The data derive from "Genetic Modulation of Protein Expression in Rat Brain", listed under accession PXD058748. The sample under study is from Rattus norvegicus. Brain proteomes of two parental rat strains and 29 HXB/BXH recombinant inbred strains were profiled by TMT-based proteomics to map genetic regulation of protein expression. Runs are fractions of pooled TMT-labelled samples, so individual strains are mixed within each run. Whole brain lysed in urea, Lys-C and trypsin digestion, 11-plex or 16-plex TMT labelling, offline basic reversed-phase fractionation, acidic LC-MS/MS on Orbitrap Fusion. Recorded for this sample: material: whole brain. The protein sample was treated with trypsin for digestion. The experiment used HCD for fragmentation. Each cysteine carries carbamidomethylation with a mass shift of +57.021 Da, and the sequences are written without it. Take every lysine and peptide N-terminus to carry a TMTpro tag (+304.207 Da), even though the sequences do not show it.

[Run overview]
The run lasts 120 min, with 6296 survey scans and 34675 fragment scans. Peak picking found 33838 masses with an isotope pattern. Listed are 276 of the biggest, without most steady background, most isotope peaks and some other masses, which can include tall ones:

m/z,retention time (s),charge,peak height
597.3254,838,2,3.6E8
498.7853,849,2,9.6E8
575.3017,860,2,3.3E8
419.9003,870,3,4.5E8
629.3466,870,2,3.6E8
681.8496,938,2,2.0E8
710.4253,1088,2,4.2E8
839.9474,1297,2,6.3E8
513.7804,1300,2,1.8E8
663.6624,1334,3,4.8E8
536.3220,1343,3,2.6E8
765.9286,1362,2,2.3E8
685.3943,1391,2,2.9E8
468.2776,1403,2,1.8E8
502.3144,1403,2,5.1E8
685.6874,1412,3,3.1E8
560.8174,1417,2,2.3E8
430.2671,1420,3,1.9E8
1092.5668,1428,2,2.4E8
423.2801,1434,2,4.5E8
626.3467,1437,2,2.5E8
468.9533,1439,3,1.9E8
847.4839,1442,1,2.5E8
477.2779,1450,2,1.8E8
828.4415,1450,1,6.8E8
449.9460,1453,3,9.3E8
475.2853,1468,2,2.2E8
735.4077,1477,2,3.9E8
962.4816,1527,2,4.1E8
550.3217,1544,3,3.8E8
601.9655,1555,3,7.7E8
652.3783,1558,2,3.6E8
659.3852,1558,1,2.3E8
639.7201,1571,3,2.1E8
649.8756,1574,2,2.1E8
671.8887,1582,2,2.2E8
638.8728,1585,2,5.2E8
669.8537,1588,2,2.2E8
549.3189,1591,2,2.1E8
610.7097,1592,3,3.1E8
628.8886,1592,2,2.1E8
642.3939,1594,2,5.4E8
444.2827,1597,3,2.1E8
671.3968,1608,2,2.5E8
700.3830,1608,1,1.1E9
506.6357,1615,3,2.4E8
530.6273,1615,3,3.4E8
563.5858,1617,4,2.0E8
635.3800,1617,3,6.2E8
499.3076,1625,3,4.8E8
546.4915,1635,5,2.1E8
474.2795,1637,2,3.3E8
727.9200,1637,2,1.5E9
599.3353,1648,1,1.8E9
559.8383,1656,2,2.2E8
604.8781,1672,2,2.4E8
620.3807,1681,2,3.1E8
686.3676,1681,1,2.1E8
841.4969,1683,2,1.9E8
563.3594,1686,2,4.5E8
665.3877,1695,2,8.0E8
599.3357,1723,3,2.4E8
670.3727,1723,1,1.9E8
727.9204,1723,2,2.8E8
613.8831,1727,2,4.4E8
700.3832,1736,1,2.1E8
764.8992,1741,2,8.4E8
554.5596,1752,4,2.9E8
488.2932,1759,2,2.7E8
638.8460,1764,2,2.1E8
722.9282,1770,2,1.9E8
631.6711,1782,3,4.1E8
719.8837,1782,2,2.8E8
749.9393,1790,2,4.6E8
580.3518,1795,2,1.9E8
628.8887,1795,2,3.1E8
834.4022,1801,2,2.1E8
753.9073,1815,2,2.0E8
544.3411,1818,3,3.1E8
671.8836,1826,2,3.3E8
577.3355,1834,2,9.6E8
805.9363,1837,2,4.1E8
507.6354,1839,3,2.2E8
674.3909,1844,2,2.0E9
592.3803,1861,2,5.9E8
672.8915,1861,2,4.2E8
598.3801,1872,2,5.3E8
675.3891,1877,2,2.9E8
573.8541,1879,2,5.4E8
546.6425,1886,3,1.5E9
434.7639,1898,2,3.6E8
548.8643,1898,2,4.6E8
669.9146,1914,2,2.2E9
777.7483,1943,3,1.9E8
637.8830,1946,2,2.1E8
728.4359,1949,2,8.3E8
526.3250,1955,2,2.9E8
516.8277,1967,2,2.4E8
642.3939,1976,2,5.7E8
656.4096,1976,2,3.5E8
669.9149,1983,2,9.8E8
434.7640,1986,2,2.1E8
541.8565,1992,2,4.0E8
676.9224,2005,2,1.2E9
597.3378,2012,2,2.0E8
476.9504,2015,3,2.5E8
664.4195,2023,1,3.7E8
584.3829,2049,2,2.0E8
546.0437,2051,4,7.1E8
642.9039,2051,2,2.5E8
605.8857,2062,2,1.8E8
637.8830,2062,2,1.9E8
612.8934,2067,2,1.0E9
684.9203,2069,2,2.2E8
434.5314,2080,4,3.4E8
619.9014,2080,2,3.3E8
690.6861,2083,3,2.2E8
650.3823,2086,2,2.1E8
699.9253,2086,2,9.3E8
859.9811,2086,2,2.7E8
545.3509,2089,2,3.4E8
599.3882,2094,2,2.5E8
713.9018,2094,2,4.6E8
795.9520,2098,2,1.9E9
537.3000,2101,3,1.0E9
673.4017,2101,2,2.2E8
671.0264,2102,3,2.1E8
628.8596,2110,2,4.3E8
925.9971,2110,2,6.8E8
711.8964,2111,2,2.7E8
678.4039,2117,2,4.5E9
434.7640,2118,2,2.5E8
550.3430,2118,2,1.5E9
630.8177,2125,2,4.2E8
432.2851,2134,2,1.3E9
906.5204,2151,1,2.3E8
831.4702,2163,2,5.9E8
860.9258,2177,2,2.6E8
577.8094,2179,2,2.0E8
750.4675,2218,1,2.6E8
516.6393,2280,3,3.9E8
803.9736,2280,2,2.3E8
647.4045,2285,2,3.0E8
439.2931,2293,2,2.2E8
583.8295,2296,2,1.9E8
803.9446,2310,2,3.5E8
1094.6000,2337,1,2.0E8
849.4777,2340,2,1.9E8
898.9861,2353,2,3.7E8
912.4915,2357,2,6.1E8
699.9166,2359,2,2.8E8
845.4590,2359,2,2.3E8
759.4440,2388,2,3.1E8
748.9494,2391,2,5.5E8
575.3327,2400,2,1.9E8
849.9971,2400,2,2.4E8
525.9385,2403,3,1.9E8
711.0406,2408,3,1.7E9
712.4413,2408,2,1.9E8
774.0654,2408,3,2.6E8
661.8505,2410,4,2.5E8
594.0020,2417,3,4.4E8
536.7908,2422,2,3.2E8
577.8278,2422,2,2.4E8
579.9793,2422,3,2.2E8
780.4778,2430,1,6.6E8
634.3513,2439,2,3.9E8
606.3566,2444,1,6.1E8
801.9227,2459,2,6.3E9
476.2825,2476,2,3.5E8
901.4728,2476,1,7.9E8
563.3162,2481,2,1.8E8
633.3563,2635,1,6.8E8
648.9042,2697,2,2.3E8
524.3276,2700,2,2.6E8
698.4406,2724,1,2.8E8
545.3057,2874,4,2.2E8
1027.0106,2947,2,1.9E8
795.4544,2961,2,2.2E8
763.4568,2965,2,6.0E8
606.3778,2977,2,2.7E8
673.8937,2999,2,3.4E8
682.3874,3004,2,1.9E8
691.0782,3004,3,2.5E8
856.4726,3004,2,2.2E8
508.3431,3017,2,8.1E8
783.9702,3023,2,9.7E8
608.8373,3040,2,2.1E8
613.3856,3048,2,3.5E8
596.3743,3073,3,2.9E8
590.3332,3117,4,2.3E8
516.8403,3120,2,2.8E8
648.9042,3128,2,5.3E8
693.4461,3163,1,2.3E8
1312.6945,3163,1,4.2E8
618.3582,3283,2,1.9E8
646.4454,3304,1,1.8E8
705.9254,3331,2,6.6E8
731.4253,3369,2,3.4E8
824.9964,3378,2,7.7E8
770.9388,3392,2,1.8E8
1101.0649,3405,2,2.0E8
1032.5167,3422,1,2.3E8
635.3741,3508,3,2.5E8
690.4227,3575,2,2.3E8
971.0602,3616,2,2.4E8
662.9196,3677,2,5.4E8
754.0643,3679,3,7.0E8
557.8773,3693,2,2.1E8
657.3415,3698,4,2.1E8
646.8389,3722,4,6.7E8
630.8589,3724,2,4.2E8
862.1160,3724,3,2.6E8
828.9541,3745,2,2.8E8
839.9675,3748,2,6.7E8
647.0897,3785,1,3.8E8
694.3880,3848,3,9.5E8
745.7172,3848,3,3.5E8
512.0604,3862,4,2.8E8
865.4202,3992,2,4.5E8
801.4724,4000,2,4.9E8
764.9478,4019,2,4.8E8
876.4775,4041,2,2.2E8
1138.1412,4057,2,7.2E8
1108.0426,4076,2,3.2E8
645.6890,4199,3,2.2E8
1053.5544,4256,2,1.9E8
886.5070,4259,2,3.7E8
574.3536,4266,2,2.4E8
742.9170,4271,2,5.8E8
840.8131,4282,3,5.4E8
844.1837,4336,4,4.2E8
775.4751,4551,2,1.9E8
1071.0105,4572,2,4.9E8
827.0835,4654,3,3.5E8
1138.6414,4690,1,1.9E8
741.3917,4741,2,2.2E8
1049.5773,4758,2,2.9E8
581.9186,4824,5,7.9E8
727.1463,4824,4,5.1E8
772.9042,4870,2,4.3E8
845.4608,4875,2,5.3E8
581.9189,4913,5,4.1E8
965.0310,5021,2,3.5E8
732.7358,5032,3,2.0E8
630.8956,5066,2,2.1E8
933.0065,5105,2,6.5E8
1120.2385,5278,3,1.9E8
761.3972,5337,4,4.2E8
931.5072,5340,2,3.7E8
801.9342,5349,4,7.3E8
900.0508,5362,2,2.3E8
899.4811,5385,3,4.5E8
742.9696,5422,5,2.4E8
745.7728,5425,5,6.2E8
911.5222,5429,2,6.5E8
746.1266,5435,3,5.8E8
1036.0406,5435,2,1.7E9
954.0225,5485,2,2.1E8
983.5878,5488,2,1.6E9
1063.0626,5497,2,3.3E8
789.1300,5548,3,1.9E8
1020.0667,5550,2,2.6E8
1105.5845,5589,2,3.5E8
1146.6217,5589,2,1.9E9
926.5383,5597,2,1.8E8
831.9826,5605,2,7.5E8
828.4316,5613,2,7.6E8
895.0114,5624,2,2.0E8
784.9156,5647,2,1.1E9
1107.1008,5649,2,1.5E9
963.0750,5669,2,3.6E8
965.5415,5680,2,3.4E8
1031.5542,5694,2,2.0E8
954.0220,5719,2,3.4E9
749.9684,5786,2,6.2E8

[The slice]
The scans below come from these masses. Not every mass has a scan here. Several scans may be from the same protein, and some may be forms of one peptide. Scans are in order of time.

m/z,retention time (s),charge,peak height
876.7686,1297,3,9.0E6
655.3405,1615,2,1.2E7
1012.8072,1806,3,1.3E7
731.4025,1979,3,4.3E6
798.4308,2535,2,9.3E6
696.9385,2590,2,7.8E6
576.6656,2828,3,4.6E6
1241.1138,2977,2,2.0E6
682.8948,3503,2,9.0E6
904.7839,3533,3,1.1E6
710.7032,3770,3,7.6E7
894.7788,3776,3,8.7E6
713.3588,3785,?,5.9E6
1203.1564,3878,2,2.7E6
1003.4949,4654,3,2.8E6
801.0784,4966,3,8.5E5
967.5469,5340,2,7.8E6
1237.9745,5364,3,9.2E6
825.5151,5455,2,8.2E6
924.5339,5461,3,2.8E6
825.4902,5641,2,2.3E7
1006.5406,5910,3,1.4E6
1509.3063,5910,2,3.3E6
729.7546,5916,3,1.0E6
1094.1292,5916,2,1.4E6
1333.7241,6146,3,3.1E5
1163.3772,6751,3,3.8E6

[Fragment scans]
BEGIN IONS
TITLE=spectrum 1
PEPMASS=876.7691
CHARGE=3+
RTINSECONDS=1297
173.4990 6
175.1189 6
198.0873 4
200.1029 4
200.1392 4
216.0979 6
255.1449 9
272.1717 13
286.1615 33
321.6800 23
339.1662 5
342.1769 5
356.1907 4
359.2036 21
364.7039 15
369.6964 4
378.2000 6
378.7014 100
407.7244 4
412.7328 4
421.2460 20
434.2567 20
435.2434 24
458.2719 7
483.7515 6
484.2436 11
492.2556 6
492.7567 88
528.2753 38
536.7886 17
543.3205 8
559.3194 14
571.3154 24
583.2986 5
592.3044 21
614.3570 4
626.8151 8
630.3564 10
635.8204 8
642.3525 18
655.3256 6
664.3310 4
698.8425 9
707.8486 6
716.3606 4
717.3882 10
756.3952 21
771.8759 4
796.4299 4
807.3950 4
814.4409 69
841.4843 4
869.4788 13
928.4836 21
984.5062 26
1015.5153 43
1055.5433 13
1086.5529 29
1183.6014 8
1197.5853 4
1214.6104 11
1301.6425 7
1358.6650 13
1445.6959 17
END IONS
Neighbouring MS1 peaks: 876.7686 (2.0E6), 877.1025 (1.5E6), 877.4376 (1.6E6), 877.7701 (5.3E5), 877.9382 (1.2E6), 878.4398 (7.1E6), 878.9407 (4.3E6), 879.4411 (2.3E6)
Proposed peptide: EHANIDAQSGSQASNPSATVSPR
Match confidence: 99%
Protein: NAD-dependent protein deacetylase sirtuin-2 (Sirt2, Q5RJQ4)
Fragment assignments:
175.1189  y1+
198.0873  int QS-H2O
200.1029  int AQ
216.0979  int QS
255.1449  y2-NH3+
272.1717  y2+
286.1615  b2++
321.6800  b3++
342.1769  y3-NH3+
359.2036  y3+
369.6964  b4-H2O++
378.7014  b4++
407.7244  y8++
434.2567  b1+
435.2434  b5++
458.2719  y4+
483.7515  b6-H2O++
484.2436  b6-NH3++
492.7567  b6++
528.2753  b7++
543.3205  a2+
559.3194  y5+
571.3154  b2+
583.2986  b8-H2O++
592.3044  b8++
614.3570  a3+
626.8151  b9-H2O++
630.3564  y6+
635.8204  b9++
642.3525  b3+
655.3256  b10-H2O++
664.3310  b10++
698.8425  b11-H2O++
707.8486  b11++
717.3882  y7+
756.3952  b4+
771.8759  b12++
796.4299  y8-H2O+
807.3950  b13++
814.4409  y8+
841.4843  a5+
869.4788  b5+
928.4836  y9+
984.5062  b6+
1015.5153  y10+
1055.5433  b7+
1086.5529  y11+
1183.6014  b8+
1197.5853  y12-NH3+
1214.6104  y12+
1301.6425  y13+
1358.6650  y14+
1445.6959  y15+

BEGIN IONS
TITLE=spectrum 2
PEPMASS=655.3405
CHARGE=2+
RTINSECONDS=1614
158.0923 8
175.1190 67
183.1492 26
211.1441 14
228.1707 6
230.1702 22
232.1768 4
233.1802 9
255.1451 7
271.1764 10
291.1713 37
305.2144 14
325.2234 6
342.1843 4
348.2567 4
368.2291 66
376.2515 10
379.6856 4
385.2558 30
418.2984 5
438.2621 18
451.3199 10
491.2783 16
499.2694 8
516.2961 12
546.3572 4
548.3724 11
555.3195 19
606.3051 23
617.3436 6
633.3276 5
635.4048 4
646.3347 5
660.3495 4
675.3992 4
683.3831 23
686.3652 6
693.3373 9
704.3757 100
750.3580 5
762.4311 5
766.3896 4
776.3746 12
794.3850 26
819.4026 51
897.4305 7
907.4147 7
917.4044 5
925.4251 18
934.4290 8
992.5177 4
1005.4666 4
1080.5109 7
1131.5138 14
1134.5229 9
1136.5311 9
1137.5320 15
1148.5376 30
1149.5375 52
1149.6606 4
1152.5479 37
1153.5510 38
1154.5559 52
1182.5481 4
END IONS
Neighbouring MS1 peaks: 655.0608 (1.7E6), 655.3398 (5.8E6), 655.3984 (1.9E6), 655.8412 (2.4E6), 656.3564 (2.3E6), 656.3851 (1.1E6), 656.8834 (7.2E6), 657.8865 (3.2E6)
Proposed peptide: ADDSTMPIR
Match confidence: 99%
Protein: Heterochromatin protein 1-binding protein 3 (Hp1bp3, Q6P747)
Fragment assignments:
158.0923  y1-NH3+
175.1190  y1+
183.1492  int PI-CO
211.1441  int PI
271.1764  y2-NH3+
305.2144  intact tag
342.1843  int MPI
348.2567  a1+
368.2291  y3-NH3+
376.2515  b1+
385.2558  y3+
491.2783  b2+
499.2694  y4-NH3+
516.2961  y4+
606.3051  b3+
617.3436  y5+
646.3347  precursor-H2O++
686.3652  y6-H2O+
693.3373  b4+
704.3757  y6+
766.3896  a5+
776.3746  b5-H2O+
794.3850  b5+
819.4026  y7+
897.4305  a6+
907.4147  b6-H2O+
917.4044  y8-NH3+
925.4251  b6+
934.4290  y8+

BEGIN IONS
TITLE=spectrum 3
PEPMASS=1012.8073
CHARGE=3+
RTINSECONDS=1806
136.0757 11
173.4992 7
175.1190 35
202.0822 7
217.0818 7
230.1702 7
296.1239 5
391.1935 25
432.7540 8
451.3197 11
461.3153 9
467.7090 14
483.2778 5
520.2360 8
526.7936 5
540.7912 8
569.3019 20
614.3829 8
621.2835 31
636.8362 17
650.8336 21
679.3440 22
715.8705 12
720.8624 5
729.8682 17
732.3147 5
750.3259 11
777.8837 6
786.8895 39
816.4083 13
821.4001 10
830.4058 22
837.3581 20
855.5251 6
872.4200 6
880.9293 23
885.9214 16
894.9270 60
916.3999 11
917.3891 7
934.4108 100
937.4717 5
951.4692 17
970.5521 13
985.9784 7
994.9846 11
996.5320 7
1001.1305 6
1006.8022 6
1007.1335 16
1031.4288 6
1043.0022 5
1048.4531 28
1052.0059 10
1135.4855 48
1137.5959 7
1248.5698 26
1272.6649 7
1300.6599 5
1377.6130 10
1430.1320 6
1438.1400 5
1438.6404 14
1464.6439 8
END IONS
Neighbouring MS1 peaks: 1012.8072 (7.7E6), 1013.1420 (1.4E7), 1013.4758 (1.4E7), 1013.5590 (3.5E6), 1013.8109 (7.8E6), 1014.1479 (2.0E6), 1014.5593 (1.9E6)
Proposed peptide: RGPNYTSGYGTNSELSNPSETESER
Match confidence: 99%
Protein: RNA-binding protein FXR1 (Fxr1, A0A8I6AM03)
Fragment assignments:
136.0757  imm(Y)
175.1190  y1+
202.0822  int NS
217.0818  int SE
391.1935  y3+
461.3153  b1+
467.7090  y8++
520.2360  y4+
540.7912  b7++
569.3019  b8++
621.2835  y5+
650.8336  b9++
679.3440  b10++
720.8624  b11-H2O++
729.8682  b11++
732.3147  y6-H2O+
750.3259  y6+
777.8837  b12-H2O++
786.8895  b12++
821.4001  b13-H2O++
830.4058  b13++
837.3581  y7+
885.9214  b14-H2O++
894.9270  b14++
916.3999  y8-H2O+
917.3891  y8-NH3+
934.4108  y8+
951.4692  b15++
985.9784  b16-H2O++
994.9846  b16++
1006.8022  precursor-H2O+++
1007.1335  precursor-NH3+++
1031.4288  y9-NH3+
1043.0022  b17-H2O++
1048.4531  y9+
1052.0059  b17++
1135.4855  y10+
1137.5959  b8+
1248.5698  y11+
1272.6649  a9+
1300.6599  b9+
1377.6130  y12+
1464.6439  y13+

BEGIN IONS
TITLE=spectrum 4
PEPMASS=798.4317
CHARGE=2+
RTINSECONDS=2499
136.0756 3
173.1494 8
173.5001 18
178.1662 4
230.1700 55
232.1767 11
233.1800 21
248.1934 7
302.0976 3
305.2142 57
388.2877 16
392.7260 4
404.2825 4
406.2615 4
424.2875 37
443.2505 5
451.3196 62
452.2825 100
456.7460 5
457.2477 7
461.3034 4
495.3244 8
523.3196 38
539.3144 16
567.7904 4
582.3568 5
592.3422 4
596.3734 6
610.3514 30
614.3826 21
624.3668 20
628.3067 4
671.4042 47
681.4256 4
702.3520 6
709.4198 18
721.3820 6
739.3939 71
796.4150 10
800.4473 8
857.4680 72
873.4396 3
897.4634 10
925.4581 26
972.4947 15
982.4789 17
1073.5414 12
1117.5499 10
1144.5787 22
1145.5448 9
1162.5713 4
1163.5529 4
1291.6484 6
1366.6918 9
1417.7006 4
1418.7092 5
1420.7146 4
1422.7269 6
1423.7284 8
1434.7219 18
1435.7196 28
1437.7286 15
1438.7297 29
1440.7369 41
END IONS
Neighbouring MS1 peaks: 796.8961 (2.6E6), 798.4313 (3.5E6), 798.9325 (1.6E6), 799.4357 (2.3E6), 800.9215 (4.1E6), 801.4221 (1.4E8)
Proposed peptide: FATDGEGYK
Match confidence: 90%
Fragment assignments:
136.0756  imm(Y)
302.0976  int DGE
305.2142  intact tag
424.2875  a1+
451.3196  y1+
452.2825  b1+
495.3244  a2+
523.3196  b2+
596.3734  a3+
614.3826  y2+
624.3668  b3+
671.4042  y3+
721.3820  b4-H2O+
739.3939  b4+
796.4150  b5+
800.4473  y4+
857.4680  y5+
897.4634  a6+
925.4581  b6+
972.4947  y6+
982.4789  b7+
1073.5414  y7+
1117.5499  a8+
1144.5787  y8+
1145.5448  b8+

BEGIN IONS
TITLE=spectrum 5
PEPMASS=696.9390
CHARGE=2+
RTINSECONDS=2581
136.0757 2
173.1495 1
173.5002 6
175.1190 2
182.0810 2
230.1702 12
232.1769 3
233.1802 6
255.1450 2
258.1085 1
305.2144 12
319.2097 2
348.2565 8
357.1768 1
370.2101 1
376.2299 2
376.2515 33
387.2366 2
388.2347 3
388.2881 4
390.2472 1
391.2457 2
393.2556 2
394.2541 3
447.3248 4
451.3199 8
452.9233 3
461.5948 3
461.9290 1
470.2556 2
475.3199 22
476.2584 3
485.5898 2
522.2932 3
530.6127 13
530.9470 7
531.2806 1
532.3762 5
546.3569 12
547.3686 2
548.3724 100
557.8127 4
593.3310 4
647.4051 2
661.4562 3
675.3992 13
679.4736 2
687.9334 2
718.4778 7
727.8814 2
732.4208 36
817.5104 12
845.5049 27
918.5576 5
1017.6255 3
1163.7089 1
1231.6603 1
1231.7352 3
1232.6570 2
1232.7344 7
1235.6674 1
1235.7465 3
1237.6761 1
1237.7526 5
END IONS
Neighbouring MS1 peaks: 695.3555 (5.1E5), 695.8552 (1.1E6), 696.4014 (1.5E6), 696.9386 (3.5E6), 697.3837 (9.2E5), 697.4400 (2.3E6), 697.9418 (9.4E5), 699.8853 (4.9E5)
Proposed peptide: AVAEGIPK
Match confidence: 99%
Protein: Methylmalonyl-CoA mutase, mitochondrial (Mmut, D3ZKG1)
Fragment assignments:
258.1085  int AEG
305.2144  intact tag
348.2565  a1+
357.1768  int VAEG
376.2515  b1+
447.3248  a2+
451.3199  y1+
475.3199  b2+
546.3569  b3+
548.3724  y2+
647.4051  a4+
661.4562  y3+
675.3992  b4+
687.9334  precursor-H2O++
718.4778  y4+
732.4208  b5+
817.5104  a6+
845.5049  b6+
918.5576  y6+
1017.6255  y7+

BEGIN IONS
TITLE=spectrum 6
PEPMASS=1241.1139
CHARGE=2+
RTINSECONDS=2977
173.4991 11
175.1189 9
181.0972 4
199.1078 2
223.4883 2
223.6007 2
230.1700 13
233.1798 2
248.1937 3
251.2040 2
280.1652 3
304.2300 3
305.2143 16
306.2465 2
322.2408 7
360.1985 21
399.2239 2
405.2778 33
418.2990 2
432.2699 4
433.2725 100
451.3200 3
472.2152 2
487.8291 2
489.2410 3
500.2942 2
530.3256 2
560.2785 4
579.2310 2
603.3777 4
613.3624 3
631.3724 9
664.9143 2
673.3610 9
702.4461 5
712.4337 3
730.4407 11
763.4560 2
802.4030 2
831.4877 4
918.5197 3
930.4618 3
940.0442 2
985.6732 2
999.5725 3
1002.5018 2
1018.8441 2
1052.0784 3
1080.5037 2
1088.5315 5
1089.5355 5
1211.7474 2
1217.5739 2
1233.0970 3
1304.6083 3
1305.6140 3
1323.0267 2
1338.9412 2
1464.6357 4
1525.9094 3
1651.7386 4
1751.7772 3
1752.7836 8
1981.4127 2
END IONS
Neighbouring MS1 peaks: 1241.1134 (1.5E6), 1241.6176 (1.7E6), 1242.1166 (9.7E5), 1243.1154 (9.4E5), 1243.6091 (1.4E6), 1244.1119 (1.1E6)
Proposed peptide: QPTVTSVCSESAQELAEGQR
Match confidence: 99%
Protein: PDZ and LIM domain protein 5 (Pdlim5, Q62920)
Fragment assignments:
175.1189  y1+
181.0972  int PT-H2O
199.1078  int PT
305.2143  intact tag
360.1985  y3+
399.2239  int PTVT
405.2778  a1+
433.2725  b1+
472.2152  y4-NH3+
489.2410  y4+
530.3256  b2+
560.2785  y5+
603.3777  a3+
613.3624  b3-H2O+
631.3724  b3+
673.3610  y6+
702.4461  a4+
712.4337  b4-H2O+
730.4407  b4+
802.4030  y7+
831.4877  b5+
918.5197  b6+
930.4618  y8+
999.5725  b7-H2O+
1088.5315  y10+
1089.5355  y10+ isotope
1217.5739  y11+
1304.6083  y12+
1305.6140  y12+ isotope
1464.6357  y13+
1751.7772  y16+

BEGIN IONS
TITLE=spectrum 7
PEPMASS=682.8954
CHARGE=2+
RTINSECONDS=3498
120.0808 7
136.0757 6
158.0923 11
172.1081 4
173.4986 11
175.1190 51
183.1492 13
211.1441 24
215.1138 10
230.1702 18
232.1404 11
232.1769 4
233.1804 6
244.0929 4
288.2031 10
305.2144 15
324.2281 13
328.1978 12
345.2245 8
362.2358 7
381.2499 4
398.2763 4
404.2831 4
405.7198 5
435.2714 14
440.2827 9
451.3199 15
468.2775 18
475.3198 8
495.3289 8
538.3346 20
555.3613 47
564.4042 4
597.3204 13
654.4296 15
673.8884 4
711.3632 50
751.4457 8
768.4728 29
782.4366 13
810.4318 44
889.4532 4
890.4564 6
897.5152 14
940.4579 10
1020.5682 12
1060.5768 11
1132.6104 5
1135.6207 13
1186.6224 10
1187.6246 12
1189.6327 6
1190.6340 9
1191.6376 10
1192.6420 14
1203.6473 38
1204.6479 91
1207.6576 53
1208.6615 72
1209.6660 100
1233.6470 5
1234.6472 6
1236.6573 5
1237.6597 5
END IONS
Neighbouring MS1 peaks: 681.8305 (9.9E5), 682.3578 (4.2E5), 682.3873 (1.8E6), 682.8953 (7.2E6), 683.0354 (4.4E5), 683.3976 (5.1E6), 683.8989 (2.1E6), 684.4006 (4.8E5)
Proposed peptide: YENVPLIGR
Match confidence: 99%
Protein: Protein tweety homolog (Ttyh2, D4A4P8)
Fragment assignments:
136.0757  imm(Y)
158.0923  y1-NH3+
175.1190  y1+
215.1138  y2-NH3+
232.1404  y2+
305.2144  intact tag
324.2281  int PLI
328.1978  y3-NH3+
345.2245  y3+
381.2499  int PLIG
440.2827  a1+
468.2775  b1+
538.3346  y5-NH3+
555.3613  y5+
597.3204  b2+
654.4296  y6+
673.8884  precursor-H2O++
711.3632  b3+
751.4457  y7-NH3+
768.4728  y7+
782.4366  a4+
810.4318  b4+
890.4564  b5-NH3+
897.5152  y8+
1020.5682  b6+

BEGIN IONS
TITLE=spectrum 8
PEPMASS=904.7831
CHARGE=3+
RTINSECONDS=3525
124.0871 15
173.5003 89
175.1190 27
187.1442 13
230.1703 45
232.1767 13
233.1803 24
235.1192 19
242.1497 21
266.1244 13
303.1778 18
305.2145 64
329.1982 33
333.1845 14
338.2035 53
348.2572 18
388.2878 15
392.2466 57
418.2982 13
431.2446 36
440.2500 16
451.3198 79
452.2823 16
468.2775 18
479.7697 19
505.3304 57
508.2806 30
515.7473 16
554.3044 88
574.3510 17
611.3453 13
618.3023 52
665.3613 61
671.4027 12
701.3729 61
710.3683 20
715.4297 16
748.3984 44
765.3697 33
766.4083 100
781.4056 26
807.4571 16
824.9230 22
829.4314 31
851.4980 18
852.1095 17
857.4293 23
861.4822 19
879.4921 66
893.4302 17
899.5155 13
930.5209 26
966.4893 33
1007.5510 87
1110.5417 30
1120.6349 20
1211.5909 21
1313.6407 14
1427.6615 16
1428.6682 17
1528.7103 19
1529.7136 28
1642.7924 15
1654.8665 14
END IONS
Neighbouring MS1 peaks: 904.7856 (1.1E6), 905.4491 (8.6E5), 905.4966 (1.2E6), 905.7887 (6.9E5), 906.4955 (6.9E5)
Proposed peptide: SICTLQITDTTGSHQFPAM[Oxidation]QR
Match confidence: 99%
Protein: a variant or close relative of DIRAS family GTPase 1 (Diras1, D4A304)
Fragment assignments:
175.1190  y1+
303.1778  y2+
305.2145  intact tag
392.2466  b1+
505.3304  b2+
515.7473  y8++
554.3044  y5-CH4SO+
618.3023  y5+
665.3613  b3+
701.3729  y6-CH4SO+
748.3984  b4-H2O+
765.3697  y6+
766.4083  b4+
829.4314  y7-CH4SO+
851.4980  a5+
861.4822  b5-H2O+
879.4921  b5+
893.4302  y7+
966.4893  y8-CH4SO+
1007.5510  b6+
1110.5417  y10-CH4SO+
1120.6349  b7+
1211.5909  y11-CH4SO+
1427.6615  y13-CH4SO+
1428.6682  y13-CH4SO+ isotope
1528.7103  y14-CH4SO+
1529.7136  y14-CH4SO+ isotope

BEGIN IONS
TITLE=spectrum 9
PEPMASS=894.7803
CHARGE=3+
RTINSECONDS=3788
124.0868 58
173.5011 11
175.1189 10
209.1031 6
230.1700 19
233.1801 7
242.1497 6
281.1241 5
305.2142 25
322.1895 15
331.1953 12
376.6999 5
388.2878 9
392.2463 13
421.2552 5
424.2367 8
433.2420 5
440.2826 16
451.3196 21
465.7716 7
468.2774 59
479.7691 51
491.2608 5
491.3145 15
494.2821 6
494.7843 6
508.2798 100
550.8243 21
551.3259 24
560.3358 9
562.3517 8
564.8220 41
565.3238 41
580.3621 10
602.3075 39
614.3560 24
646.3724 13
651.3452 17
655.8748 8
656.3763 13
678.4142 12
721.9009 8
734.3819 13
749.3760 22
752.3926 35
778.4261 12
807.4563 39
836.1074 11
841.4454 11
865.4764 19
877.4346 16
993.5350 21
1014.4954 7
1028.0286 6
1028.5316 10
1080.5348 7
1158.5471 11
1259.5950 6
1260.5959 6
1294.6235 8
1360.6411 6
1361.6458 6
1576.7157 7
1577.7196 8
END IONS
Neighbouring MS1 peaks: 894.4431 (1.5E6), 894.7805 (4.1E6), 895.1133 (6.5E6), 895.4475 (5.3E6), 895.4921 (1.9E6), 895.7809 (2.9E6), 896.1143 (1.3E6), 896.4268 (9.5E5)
Proposed peptide: SVCTLQITDTTGSHQFPAMQR
Match confidence: 99%
Protein: DIRAS family GTPase 1 (Diras1, D4A304)
Fragment assignments:
175.1189  y1+
305.2142  intact tag
392.2463  b1+
491.3145  b2+
602.3075  y5+
651.3452  b3+
734.3819  b4-H2O+
749.3760  y6+
752.3926  b4+
865.4764  b5+
877.4346  y7+
993.5350  b6+
1014.4954  y8+
1080.5348  b17-H2O++
1158.5471  y10+
1259.5950  y11+
1260.5959  y11+ isotope
1360.6411  y12+
1361.6458  y12+ isotope
1576.7157  y14+
1577.7196  y14+ isotope

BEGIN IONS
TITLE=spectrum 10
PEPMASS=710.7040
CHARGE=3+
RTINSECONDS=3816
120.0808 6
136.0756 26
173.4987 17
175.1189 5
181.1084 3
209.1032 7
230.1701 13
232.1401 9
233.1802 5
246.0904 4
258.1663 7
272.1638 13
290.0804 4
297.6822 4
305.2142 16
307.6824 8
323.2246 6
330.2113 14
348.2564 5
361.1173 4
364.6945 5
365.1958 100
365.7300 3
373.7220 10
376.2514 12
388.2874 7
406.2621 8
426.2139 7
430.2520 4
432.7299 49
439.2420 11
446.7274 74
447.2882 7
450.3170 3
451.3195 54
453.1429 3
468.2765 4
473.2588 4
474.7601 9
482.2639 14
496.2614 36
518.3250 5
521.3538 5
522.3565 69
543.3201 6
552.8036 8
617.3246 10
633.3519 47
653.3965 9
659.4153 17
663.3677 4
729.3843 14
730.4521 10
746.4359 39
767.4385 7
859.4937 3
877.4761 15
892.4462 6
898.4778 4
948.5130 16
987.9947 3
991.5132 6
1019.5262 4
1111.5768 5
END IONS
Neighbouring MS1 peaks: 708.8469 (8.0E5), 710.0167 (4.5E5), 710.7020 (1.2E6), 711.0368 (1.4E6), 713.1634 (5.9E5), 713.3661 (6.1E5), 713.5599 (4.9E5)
Proposed peptide: AAADLMAYCEAHAK
Match confidence: 99%
Protein: Guanine nucleotide-binding protein subunit gamma (A0A9X9ZA26)
Fragment assignments:
136.0756  imm(Y)
305.2142  intact tag
330.2113  y3++
348.2564  a1+
361.1173  int CEA
365.7300  y4++
376.2514  b1+
430.2520  y5++
447.2882  b2+
451.3195  y1+
453.1429  int YCE
518.3250  b3+
522.3565  y2+
633.3519  b4+
659.4153  y3+
730.4521  y4+
746.4359  b5+
859.4937  y5+
877.4761  b6+
948.5130  b7+
1019.5262  y6+
1111.5768  b8+

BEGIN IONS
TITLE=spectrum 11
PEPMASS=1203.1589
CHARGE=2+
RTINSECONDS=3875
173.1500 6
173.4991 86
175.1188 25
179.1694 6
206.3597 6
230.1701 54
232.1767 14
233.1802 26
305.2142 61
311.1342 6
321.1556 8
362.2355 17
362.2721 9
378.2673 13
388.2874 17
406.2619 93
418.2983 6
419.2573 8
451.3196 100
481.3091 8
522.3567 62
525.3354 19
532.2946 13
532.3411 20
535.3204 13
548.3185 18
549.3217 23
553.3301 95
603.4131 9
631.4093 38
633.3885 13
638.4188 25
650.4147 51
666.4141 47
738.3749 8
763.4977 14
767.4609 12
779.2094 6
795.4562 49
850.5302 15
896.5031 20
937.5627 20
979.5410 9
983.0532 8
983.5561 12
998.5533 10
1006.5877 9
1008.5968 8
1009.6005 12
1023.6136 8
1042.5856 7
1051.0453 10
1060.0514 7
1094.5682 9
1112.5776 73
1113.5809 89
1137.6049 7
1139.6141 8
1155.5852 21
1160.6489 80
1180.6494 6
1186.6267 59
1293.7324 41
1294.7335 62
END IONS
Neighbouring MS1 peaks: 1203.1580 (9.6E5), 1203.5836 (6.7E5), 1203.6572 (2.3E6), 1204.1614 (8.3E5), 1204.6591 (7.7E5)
Proposed peptide: TFIETTDPSTASSLQAK
Match confidence: 99%
Protein: Dystonin (Dst, A0ABK0LDQ5)
Fragment assignments:
305.2142  intact tag
378.2673  a1+
406.2619  b1+
451.3196  y1+
522.3567  y2+
525.3354  a2+
535.3204  b2-H2O+
553.3301  b2+
633.3885  y3-NH3+
638.4188  a3+
650.4147  y3+
666.4141  b3+
763.4977  y4+
767.4609  a4+
795.4562  b4+
850.5302  y5+
896.5031  b5+
937.5627  y6+
979.5410  b6-H2O+
1008.5968  y7+
1094.5682  b7-H2O+
1112.5776  b7+
1113.5809  b7+ isotope
1293.7324  y10+
1294.7335  y10+ isotope

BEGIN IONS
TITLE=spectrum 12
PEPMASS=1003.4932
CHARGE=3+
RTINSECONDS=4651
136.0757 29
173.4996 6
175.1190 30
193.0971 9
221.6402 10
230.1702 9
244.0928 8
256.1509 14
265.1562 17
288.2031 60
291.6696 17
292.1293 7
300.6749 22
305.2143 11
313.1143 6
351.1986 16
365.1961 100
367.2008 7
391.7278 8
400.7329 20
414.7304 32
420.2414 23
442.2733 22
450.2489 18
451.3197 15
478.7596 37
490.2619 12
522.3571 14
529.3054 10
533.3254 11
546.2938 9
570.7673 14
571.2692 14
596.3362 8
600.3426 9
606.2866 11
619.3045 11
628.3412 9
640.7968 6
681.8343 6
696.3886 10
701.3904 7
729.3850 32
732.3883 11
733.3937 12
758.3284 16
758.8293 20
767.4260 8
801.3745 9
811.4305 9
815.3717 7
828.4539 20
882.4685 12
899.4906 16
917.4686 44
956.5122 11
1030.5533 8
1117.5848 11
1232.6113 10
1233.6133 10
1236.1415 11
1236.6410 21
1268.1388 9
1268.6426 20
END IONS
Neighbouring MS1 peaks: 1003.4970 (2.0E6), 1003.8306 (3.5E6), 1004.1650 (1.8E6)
Proposed peptide: YQHYEDASCGLLSGLQACEAK
Match confidence: 90%
Protein: Dystonin (Dst, A0ABK0LDQ5)
Fragment assignments:
136.0757  imm(Y)
305.2143  intact tag
367.2008  b3++
451.3197  y1+
522.3571  y2+
570.7673  b6++
571.2692  b6++ isotope
596.3362  b2+
606.2866  b7++
640.7968  b8-H2O++
733.3937  b3+
758.3284  b10++
758.8293  b10++ isotope
811.4305  y4+
882.4685  y5+

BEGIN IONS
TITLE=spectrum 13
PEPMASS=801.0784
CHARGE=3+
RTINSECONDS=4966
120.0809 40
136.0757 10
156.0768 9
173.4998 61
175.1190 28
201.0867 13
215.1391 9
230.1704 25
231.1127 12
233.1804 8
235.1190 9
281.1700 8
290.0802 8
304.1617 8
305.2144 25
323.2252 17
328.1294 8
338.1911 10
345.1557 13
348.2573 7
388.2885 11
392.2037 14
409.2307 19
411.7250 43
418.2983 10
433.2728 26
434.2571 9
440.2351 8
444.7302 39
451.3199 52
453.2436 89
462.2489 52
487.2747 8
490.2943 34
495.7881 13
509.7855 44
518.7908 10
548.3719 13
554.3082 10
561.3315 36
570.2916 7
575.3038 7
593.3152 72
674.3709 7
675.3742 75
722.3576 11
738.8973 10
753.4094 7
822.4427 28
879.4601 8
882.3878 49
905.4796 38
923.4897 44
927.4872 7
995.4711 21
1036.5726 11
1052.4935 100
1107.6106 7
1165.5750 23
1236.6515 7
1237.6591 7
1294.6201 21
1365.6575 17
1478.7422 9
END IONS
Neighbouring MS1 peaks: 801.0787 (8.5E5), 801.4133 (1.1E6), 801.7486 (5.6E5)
Proposed peptide: QGANFTLAELGICEPSPHR
Match confidence: 99%
Protein: Teneurin-2 (Tenm2, Q9R1K2)
Fragment assignments:
120.0809  imm(F)
175.1190  y1+
201.0867  int AE
215.1391  int TL
235.1190  int PH
290.0802  int CE
305.2144  intact tag
392.2037  y3-NH3+
409.2307  y3+
433.2728  b1+
490.2943  b2+
561.3315  b3+
575.3038  y5-H2O+
593.3152  y5+
675.3742  b4+
722.3576  y6+
822.4427  b5+
882.3878  y7+
905.4796  b6-H2O+
923.4897  b6+
995.4711  y8+
1036.5726  b7+
1052.4935  y9+
1107.6106  b8+
1165.5750  y10+
1236.6515  b9+
1237.6591  b9+ isotope
1294.6201  y11+
1365.6575  y12+
1478.7422  y13+

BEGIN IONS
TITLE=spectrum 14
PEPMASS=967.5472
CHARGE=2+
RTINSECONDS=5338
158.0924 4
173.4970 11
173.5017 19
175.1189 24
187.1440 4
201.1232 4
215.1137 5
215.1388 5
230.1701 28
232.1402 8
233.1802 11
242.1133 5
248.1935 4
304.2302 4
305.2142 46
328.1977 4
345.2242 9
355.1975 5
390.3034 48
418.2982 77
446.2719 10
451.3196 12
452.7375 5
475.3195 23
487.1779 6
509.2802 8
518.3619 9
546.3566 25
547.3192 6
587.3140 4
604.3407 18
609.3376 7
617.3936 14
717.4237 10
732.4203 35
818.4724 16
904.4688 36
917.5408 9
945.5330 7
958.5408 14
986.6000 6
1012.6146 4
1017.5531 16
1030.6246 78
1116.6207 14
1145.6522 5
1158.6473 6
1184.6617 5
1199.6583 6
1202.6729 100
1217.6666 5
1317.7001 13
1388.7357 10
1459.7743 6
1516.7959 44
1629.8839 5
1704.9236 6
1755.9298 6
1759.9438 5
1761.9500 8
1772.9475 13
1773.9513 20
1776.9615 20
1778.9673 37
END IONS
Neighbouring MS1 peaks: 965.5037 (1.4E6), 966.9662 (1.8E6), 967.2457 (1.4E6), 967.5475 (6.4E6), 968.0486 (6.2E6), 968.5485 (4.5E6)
Proposed peptide: IGAADGDLVTLGTTIGR
Match confidence: 99%
Protein: Teneurin-2 (Tenm2, Q9R1K2)
Fragment assignments:
158.0924  y1-NH3+
175.1189  y1+
187.1440  int TL-CO
201.1232  int VT
215.1137  y2-NH3+
215.1388  int TL
232.1402  y2+
305.2142  intact tag
328.1977  y3-NH3+
345.2242  y3+
390.3034  a1+
418.2982  b1+
446.2719  y4+
475.3195  b2+
518.3619  a3+
546.3566  b3+
547.3192  y5+
587.3140  y6-NH3+
604.3407  y6+
617.3936  b4+
717.4237  y7+
732.4203  b5+
818.4724  y8+
904.4688  b7+
917.5408  y9+
958.5408  precursor-H2O++
1012.6146  y10-H2O+
1017.5531  b8+
1030.6246  y10+
1116.6207  b9+
1145.6522  y11+
1184.6617  y12-H2O+
1199.6583  b10-H2O+
1202.6729  y12+
1217.6666  b10+
1317.7001  y13+
1388.7357  y14+
1459.7743  y15+
1516.7959  y16+

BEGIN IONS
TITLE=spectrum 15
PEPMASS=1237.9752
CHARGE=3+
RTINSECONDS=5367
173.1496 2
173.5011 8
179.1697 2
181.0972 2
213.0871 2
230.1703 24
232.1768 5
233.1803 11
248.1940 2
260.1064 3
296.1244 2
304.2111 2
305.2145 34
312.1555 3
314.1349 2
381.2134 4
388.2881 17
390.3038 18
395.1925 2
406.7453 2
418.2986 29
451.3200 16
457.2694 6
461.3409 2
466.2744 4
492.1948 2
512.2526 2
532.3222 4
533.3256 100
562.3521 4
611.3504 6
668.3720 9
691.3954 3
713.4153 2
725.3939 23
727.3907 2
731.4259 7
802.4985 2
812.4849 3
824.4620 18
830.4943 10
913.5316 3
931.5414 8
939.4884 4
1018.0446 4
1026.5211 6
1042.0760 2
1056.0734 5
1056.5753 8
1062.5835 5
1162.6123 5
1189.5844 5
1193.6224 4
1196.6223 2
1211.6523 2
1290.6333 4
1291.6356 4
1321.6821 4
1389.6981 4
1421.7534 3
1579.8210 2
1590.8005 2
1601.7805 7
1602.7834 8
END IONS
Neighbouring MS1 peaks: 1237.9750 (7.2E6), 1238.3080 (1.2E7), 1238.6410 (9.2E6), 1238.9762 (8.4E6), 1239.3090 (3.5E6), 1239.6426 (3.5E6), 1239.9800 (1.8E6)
Proposed peptide: IDPTVTMMQVEEKPDVTYSDVGGCK
Match confidence: 99%
Protein: 26S proteasome regulatory subunit 7 (Psmc2, Q63347)
Fragment assignments:
213.0871  int DP
260.1064  int MQ
296.1244  int DPT-H2O
305.2145  intact tag
312.1555  int PDV
314.1349  int DPT
390.3038  a1+
418.2986  b1+
451.3200  y1+
492.1948  int TMMQ
533.3256  b2+
562.3521  int EK
611.3504  y2+
668.3720  y3+
691.3954  int EEK
713.4153  b4-H2O+
725.3939  y4+
731.4259  b4+
802.4985  a5+
812.4849  b5-H2O+
824.4620  y5+
830.4943  b5+
913.5316  b6-H2O+
931.5414  b6+
939.4884  y6+
1026.5211  y7+
1056.0734  b13++
1056.5753  b13++ isotope
1062.5835  b7+
1189.5844  y8+
1193.6224  b8+
1211.6523  b16++
1290.6333  y9+
1291.6356  y9+ isotope
1321.6821  b9+
1389.6981  y10+
1601.7805  y12+
1602.7834  y12+ isotope

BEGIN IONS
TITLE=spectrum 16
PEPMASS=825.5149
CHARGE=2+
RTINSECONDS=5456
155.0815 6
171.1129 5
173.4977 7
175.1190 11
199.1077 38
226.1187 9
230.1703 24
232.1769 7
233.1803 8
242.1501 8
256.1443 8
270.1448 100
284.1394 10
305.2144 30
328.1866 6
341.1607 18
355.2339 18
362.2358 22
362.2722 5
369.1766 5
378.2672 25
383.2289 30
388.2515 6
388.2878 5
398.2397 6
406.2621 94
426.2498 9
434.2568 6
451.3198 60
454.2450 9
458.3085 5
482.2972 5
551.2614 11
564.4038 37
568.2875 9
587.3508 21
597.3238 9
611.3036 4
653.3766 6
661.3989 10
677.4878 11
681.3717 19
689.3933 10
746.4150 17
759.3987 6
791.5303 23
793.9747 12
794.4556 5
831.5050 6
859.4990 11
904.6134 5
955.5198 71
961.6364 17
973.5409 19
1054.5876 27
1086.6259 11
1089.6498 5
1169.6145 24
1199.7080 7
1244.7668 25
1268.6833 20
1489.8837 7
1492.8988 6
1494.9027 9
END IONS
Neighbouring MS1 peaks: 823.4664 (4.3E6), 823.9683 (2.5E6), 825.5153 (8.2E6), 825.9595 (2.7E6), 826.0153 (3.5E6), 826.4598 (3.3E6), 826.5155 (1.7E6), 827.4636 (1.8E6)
Proposed peptide: TPWGINIIK
Match confidence: 99%
Protein: Rho GTPase activating protein 23 (Arhgap23, F1M2D4)
Fragment assignments:
171.1129  int GI
256.1443  int PW-CO
284.1394  int PW
305.2144  intact tag
341.1607  int PWG
378.2672  a1+
398.2397  int GINI
406.2621  b1+
451.3198  y1+
454.2450  int PWGI
564.4038  y2+
568.2875  int PWGIN
661.3989  a3+
677.4878  y3+
681.3717  int PWGINI
689.3933  b3+
746.4150  b4+
791.5303  y4+
831.5050  a5+
859.4990  b5+
904.6134  y5+
961.6364  y6+
973.5409  b6+
1086.6259  b7+
1199.7080  b8+
1244.7668  y8+

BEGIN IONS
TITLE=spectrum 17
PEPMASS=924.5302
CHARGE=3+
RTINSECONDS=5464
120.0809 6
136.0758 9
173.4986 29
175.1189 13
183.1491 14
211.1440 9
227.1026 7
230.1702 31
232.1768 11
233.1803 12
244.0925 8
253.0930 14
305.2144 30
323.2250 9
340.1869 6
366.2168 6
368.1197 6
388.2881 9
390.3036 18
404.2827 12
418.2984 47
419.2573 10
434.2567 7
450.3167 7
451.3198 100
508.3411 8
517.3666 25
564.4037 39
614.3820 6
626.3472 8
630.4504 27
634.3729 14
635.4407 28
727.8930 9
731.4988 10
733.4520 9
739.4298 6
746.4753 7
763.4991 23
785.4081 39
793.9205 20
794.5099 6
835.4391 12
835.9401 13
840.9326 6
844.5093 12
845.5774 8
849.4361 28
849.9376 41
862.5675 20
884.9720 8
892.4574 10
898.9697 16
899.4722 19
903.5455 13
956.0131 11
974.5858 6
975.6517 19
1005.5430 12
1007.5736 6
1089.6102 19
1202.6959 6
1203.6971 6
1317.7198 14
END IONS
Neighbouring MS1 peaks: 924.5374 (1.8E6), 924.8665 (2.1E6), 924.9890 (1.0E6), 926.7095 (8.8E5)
Proposed peptide: IVITGDADIDHDQVLVQAIK
Match confidence: 99%
Protein: Protein 4.1 (Epb41, A6ISR5)
Fragment assignments:
244.0925  int DQ
253.0930  int DH
305.2144  intact tag
368.1197  int DHD
390.3036  a1+
418.2984  b1+
451.3198  y1+
517.3666  b2+
564.4037  y2+
630.4504  b3+
635.4407  y3+
727.8930  b11++
731.4988  b4+
746.4753  y4-NH3+
763.4991  y4+
785.4081  b12++
849.4361  b13++
849.9376  b13++ isotope
862.5675  y5+
898.9697  b14++
899.4722  b14++ isotope
903.5455  b6+
974.5858  b7+
975.6517  y6+
1089.6102  b8+
1202.6959  b9+
1203.6971  b9+ isotope
1317.7198  b10+
Looks chimeric with: TLDPLYQQSLVFDESPQGK (3+, m/z 925.17): y2+ 508.3411, b3+ 634.3729, y4+ 733.4520, b5+ 844.5093, b6+ 1007.5736

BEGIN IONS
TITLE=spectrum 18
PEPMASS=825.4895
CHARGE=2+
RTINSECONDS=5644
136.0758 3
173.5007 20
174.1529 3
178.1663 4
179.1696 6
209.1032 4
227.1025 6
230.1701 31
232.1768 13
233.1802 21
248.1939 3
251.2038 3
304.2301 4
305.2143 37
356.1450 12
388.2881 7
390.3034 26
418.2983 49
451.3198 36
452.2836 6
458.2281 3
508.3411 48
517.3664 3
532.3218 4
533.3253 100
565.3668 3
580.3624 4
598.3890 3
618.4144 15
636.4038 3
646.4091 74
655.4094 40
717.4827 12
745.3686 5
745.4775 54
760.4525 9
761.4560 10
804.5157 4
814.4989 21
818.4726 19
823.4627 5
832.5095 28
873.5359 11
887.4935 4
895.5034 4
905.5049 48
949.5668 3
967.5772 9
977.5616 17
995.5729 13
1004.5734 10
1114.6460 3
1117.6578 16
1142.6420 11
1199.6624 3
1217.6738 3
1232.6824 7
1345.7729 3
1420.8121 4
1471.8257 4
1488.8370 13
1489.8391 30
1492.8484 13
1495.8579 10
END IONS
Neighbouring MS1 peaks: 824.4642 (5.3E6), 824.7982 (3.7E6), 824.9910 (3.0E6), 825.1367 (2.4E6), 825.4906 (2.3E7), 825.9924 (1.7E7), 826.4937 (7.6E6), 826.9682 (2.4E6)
Proposed peptide: LDLVSYFGK
Match confidence: 99%
Protein: 2',3'-cyclic-nucleotide 3'-phosphodiesterase (Cnp, P13233)
Fragment assignments:
136.0758  imm(Y)
305.2143  intact tag
390.3034  a1+
418.2983  b1+
451.3198  y1+
508.3411  y2+
533.3253  b2+
618.4144  a3+
646.4091  b3+
655.4094  y3+
717.4827  a4+
745.4775  b4+
804.5157  a5+
814.4989  b5-H2O+
818.4726  y4+
832.5095  b5+
887.4935  y5-H2O+
905.5049  y5+
967.5772  a6+
977.5616  b6-H2O+
995.5729  b6+
1004.5734  y6+
1114.6460  a7+
1117.6578  y7+
1142.6420  b7+
1199.6624  b8+
1232.6824  y8+

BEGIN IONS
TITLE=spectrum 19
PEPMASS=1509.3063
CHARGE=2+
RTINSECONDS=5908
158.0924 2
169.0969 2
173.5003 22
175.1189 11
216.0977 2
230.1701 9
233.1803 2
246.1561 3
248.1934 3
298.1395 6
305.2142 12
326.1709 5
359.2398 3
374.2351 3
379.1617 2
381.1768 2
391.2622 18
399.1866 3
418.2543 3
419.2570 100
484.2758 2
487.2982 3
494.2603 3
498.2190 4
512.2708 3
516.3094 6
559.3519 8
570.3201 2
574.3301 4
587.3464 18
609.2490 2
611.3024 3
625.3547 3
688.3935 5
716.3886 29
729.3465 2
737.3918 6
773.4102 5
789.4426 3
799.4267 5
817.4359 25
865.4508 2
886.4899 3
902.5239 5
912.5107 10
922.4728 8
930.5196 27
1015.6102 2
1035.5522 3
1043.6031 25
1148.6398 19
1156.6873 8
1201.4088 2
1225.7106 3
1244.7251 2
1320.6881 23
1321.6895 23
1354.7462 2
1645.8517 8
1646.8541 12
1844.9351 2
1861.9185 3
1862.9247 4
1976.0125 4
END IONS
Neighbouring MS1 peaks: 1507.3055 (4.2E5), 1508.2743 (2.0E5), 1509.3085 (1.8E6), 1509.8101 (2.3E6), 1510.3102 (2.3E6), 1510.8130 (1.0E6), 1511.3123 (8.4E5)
Proposed peptide: NPAETLLLSEPLDGDLLGQYSQLAR
Match confidence: 99%
Protein: Deaminated glutathione amidase (Nit1, Q7TQ94)
Fragment assignments:
158.0924  y1-NH3+
169.0969  int PA
175.1189  y1+
216.0977  int SQ
246.1561  y2+
298.1395  int PAE
305.2142  intact tag
326.1709  int PLD
359.2398  y3+
379.1617  int QYS
391.2622  a1+
399.1866  int PAET
419.2570  b1+
487.2982  y4+
498.2190  int PLDGD
512.2708  int PAETL
516.3094  b2+
559.3519  a3+
570.3201  b3-NH3+
574.3301  y5+
587.3464  b3+
611.3024  int PLDGDL
625.3547  int PAETLL
688.3935  a4+
716.3886  b4+
737.3918  y6+
789.4426  a5+
799.4267  b5-H2O+
817.4359  b5+
865.4508  y7+
902.5239  a6+
912.5107  b6-H2O+
922.4728  y8+
930.5196  b6+
1015.6102  a7+
1035.5522  y9+
1043.6031  b7+
1148.6398  y10+
1156.6873  b8+
1225.7106  b9-H2O+
1320.6881  y12+
1321.6895  y12+ isotope
1354.7462  b10-H2O+
1645.8517  y15+
1646.8541  y15+ isotope
1861.9185  y17+
1862.9247  y17+ isotope

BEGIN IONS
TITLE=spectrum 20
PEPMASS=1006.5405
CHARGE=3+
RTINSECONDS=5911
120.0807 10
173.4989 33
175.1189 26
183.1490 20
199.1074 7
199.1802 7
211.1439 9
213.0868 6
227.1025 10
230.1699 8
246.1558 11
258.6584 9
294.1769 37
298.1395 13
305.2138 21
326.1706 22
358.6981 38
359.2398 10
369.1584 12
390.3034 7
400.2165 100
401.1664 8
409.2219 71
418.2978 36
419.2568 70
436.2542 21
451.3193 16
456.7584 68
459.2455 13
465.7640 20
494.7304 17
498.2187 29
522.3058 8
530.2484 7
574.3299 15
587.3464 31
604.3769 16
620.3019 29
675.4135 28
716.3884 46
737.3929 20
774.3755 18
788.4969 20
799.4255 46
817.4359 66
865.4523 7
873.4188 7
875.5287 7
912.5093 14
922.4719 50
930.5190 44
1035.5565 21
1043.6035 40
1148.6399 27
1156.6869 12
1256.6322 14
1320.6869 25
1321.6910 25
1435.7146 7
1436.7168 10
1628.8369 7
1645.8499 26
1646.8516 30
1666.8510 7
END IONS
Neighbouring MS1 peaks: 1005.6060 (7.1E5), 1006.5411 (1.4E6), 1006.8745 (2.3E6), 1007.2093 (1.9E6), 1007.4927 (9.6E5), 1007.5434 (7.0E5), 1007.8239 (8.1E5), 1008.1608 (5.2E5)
Same neutral mass as scan 19, in a different charge state and at about the same time. The peaks in common include scan 19's y5+, y6+, y7+, y8+, y9+, y10+, y12+ and y15+.
Proposed peptide: NPAETLLLSEPLDGDLLGQYSQLAR
Match confidence: 99%
Protein: Deaminated glutathione amidase (Nit1, Q7TQ94)
Fragment assignments:
175.1189  y1+
183.1490  int PL-CO
199.1074  int EP-CO
211.1439  int PL
227.1025  int EP
246.1558  y2+
298.1395  int PAE
305.2138  intact tag
326.1706  int PLD
359.2398  y3+
400.2165  int SQLA
401.1664  int LDGD
419.2568  b1+
498.2187  int PLDGD
574.3299  y5+
587.3464  b3+
716.3884  b4+
737.3929  y6+
799.4255  b5-H2O+
817.4359  b5+
865.4523  y7+
912.5093  b6-H2O+
922.4719  y8+
930.5190  b6+
1035.5565  y9+
1043.6035  b7+
1148.6399  y10+
1156.6869  b8+
1320.6869  y12+
1321.6910  y12+ isotope
1435.7146  y13+
1436.7168  y13+ isotope
1628.8369  y15-NH3+
1645.8499  y15+
1646.8516  y15+ isotope

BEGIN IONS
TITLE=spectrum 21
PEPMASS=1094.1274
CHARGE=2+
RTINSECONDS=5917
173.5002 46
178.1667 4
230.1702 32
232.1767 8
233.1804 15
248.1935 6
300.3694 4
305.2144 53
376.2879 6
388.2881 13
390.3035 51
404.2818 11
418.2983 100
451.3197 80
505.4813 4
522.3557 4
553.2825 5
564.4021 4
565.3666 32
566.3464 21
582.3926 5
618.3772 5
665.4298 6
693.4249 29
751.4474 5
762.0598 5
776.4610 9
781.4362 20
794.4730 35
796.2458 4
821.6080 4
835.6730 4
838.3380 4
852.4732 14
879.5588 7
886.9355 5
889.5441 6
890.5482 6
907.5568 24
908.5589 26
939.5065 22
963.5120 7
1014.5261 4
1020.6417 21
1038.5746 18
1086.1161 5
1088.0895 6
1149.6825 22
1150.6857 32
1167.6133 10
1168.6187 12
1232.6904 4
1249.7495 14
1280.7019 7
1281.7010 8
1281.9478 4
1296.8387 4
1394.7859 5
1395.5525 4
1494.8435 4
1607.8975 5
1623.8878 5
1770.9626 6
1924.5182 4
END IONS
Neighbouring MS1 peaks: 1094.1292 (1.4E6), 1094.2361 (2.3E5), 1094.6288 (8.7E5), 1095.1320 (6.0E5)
Proposed peptide: IFQTLLEVSASQDK
Match confidence: 99%
Protein: DENN domain-containing protein 11 (Dennd11, Q0PGW2)
Fragment assignments:
305.2144  intact tag
390.3035  a1+
418.2983  b1+
451.3197  y1+
565.3666  b2+
566.3464  y2+
665.4298  a3+
693.4249  b3+
776.4610  b4-H2O+
781.4362  y4+
794.4730  b4+
852.4732  y5+
879.5588  a5+
889.5441  b5-H2O+
890.5482  b5-H2O+ isotope
907.5568  b5+
908.5589  b5+ isotope
939.5065  y6+
1020.6417  b6+
1038.5746  y7+
1149.6825  b7+
1167.6133  y8+
1168.6187  y8+ isotope
1280.7019  y9+
1281.7010  y9+ isotope
1494.8435  y11+

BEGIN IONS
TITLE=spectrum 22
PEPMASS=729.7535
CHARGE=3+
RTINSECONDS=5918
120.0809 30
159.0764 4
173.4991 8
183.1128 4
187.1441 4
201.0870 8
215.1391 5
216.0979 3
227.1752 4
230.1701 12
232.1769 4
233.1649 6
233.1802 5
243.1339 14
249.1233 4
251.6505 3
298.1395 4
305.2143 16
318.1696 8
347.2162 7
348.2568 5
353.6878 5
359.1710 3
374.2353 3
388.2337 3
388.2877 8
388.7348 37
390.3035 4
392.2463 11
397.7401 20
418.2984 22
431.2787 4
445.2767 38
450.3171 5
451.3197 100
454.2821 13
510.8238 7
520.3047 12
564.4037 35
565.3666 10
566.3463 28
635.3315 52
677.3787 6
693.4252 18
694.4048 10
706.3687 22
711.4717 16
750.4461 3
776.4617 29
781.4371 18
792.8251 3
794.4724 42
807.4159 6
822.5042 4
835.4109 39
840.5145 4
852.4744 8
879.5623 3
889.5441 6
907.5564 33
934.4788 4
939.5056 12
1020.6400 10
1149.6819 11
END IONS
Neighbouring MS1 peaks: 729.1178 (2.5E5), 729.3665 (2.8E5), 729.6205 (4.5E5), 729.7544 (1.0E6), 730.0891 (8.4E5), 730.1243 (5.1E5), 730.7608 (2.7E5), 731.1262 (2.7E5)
The same neutral mass as scan 21, at another charge and at about the same time. The peaks in common include that scan's b5+, b6+, b7+, y1+, y2+, y4+, y5+ and y6+.
Proposed peptide: IFQTLLEVSASQDK
Match confidence: 99%
Protein: DENN domain-containing protein 11 (Dennd11, Q0PGW2)
Fragment assignments:
120.0809  imm(F)
159.0764  int SA
187.1441  int TL-CO
215.1391  int TL
216.0979  int SQ
227.1752  int LL
243.1339  int LE
305.2143  intact tag
390.3035  a1+
418.2984  b1+
451.3197  y1+
565.3666  b2+
566.3463  y2+
677.3787  y3-NH3+
693.4252  b3+
694.4048  y3+
776.4617  b4-H2O+
781.4371  y4+
794.4724  b4+
852.4744  y5+
879.5623  a5+
889.5441  b5-H2O+
907.5564  b5+
939.5056  y6+
1020.6400  b6+
1149.6819  b7+

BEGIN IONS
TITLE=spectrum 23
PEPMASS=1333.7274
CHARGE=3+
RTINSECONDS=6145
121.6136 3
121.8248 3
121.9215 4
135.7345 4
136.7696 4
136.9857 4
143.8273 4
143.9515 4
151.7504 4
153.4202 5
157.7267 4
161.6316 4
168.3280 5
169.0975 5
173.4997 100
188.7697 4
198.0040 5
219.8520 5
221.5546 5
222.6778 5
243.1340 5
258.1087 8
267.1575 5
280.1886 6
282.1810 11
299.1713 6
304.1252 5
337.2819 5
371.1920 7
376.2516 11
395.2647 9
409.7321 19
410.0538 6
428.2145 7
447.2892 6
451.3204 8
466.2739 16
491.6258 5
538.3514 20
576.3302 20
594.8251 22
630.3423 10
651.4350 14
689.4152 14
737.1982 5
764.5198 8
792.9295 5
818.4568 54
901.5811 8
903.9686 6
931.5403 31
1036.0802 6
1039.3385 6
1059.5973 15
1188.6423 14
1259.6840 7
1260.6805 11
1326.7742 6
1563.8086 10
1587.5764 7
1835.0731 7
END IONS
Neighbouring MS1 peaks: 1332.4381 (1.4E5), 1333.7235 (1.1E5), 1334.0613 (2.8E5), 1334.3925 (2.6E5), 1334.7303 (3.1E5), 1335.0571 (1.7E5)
Proposed peptide: AAELEIQEALGQLEEPALLISCAGATDHLLSK
Match confidence: 99%
Protein: Huntingtin interacting protein 1 (Hip1, A0ABK0LGQ7)
Fragment assignments:
282.1810  int PAL
299.1713  int LGQ
371.1920  int EIQ
376.2516  b1+
395.2647  int PALL
428.2145  int GQLE
447.2892  b2+
451.3204  y1+
538.3514  y2+
576.3302  b3+
651.4350  y3+
689.4152  b4+
764.5198  y4+
818.4568  b5+
901.5811  y5+
931.5403  b6+
1036.0802  y17++
1059.5973  b7+
1188.6423  b8+
1259.6840  b9+
1260.6805  b9+ isotope
1563.8086  y12+

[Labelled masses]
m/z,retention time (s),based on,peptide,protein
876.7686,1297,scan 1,EHANIDAQSGSQASNPSATVSPR,Sirt2
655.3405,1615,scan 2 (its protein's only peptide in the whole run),ADDSTMPIR,Hp1bp3 (rests on one peptide)
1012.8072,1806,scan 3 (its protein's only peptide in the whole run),RGPNYTSGYGTNSELSNPSETESER,Fxr1 (rests on one peptide)
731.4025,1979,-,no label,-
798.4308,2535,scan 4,FATDGEGYK,-
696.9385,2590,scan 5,AVAEGIPK,Mmut
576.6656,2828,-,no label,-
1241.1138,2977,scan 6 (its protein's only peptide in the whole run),QPTVTSVCSESAQELAEGQR,Pdlim5 (rests on one peptide)
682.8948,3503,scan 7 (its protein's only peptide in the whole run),YENVPLIGR,Ttyh2 (rests on one peptide)
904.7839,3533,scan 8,SICTLQITDTTGSHQFPAM[Oxidation]QR,a variant or close relative of Diras1
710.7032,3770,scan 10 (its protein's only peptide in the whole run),AAADLMAYCEAHAK,Guanine nucleotide-binding protein subunit gamma (A0A9X9ZA26) (rests on one peptide)
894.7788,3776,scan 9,SVCTLQITDTTGSHQFPAMQR,Diras1
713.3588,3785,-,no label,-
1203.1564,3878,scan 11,TFIETTDPSTASSLQAK,Dst
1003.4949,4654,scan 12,YQHYEDASCGLLSGLQACEAK,Dst
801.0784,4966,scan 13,QGANFTLAELGICEPSPHR,Tenm2
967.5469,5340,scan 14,IGAADGDLVTLGTTIGR,Tenm2
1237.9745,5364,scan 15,IDPTVTMMQVEEKPDVTYSDVGGCK,Psmc2
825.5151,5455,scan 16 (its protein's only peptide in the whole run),TPWGINIIK,Arhgap23 (rests on one peptide)
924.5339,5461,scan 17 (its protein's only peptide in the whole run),IVITGDADIDHDQVLVQAIK,Epb41 (rests on one peptide)
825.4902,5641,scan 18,LDLVSYFGK,Cnp
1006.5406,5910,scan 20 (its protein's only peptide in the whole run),NPAETLLLSEPLDGDLLGQYSQLAR,Nit1 (rests on one peptide)
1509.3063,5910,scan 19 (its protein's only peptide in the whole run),NPAETLLLSEPLDGDLLGQYSQLAR,Nit1 (rests on one peptide)
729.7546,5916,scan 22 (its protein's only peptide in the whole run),IFQTLLEVSASQDK,Dennd11 (rests on one peptide)
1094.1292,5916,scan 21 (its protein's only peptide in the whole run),IFQTLLEVSASQDK,Dennd11 (rests on one peptide)
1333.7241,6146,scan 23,AAELEIQEALGQLEEPALLISCAGATDHLLSK,Hip1
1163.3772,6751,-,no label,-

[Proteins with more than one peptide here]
- Scans 8 and 9: 2 peptides of DIRAS family GTPase 1 (Diras1, D4A304) or of its close relatives.
- Scans 11 and 12: 2 peptides of Dystonin (Dst, A0ABK0LDQ5). These scans cover residues 4140-4160 and 4317-4333 of its 7678 residues.
- Scans 13 and 14: 2 peptides of Teneurin-2 (Tenm2, Q9R1K2). These scans cover residues 75-93 and 2624-2640 of its 2774 residues.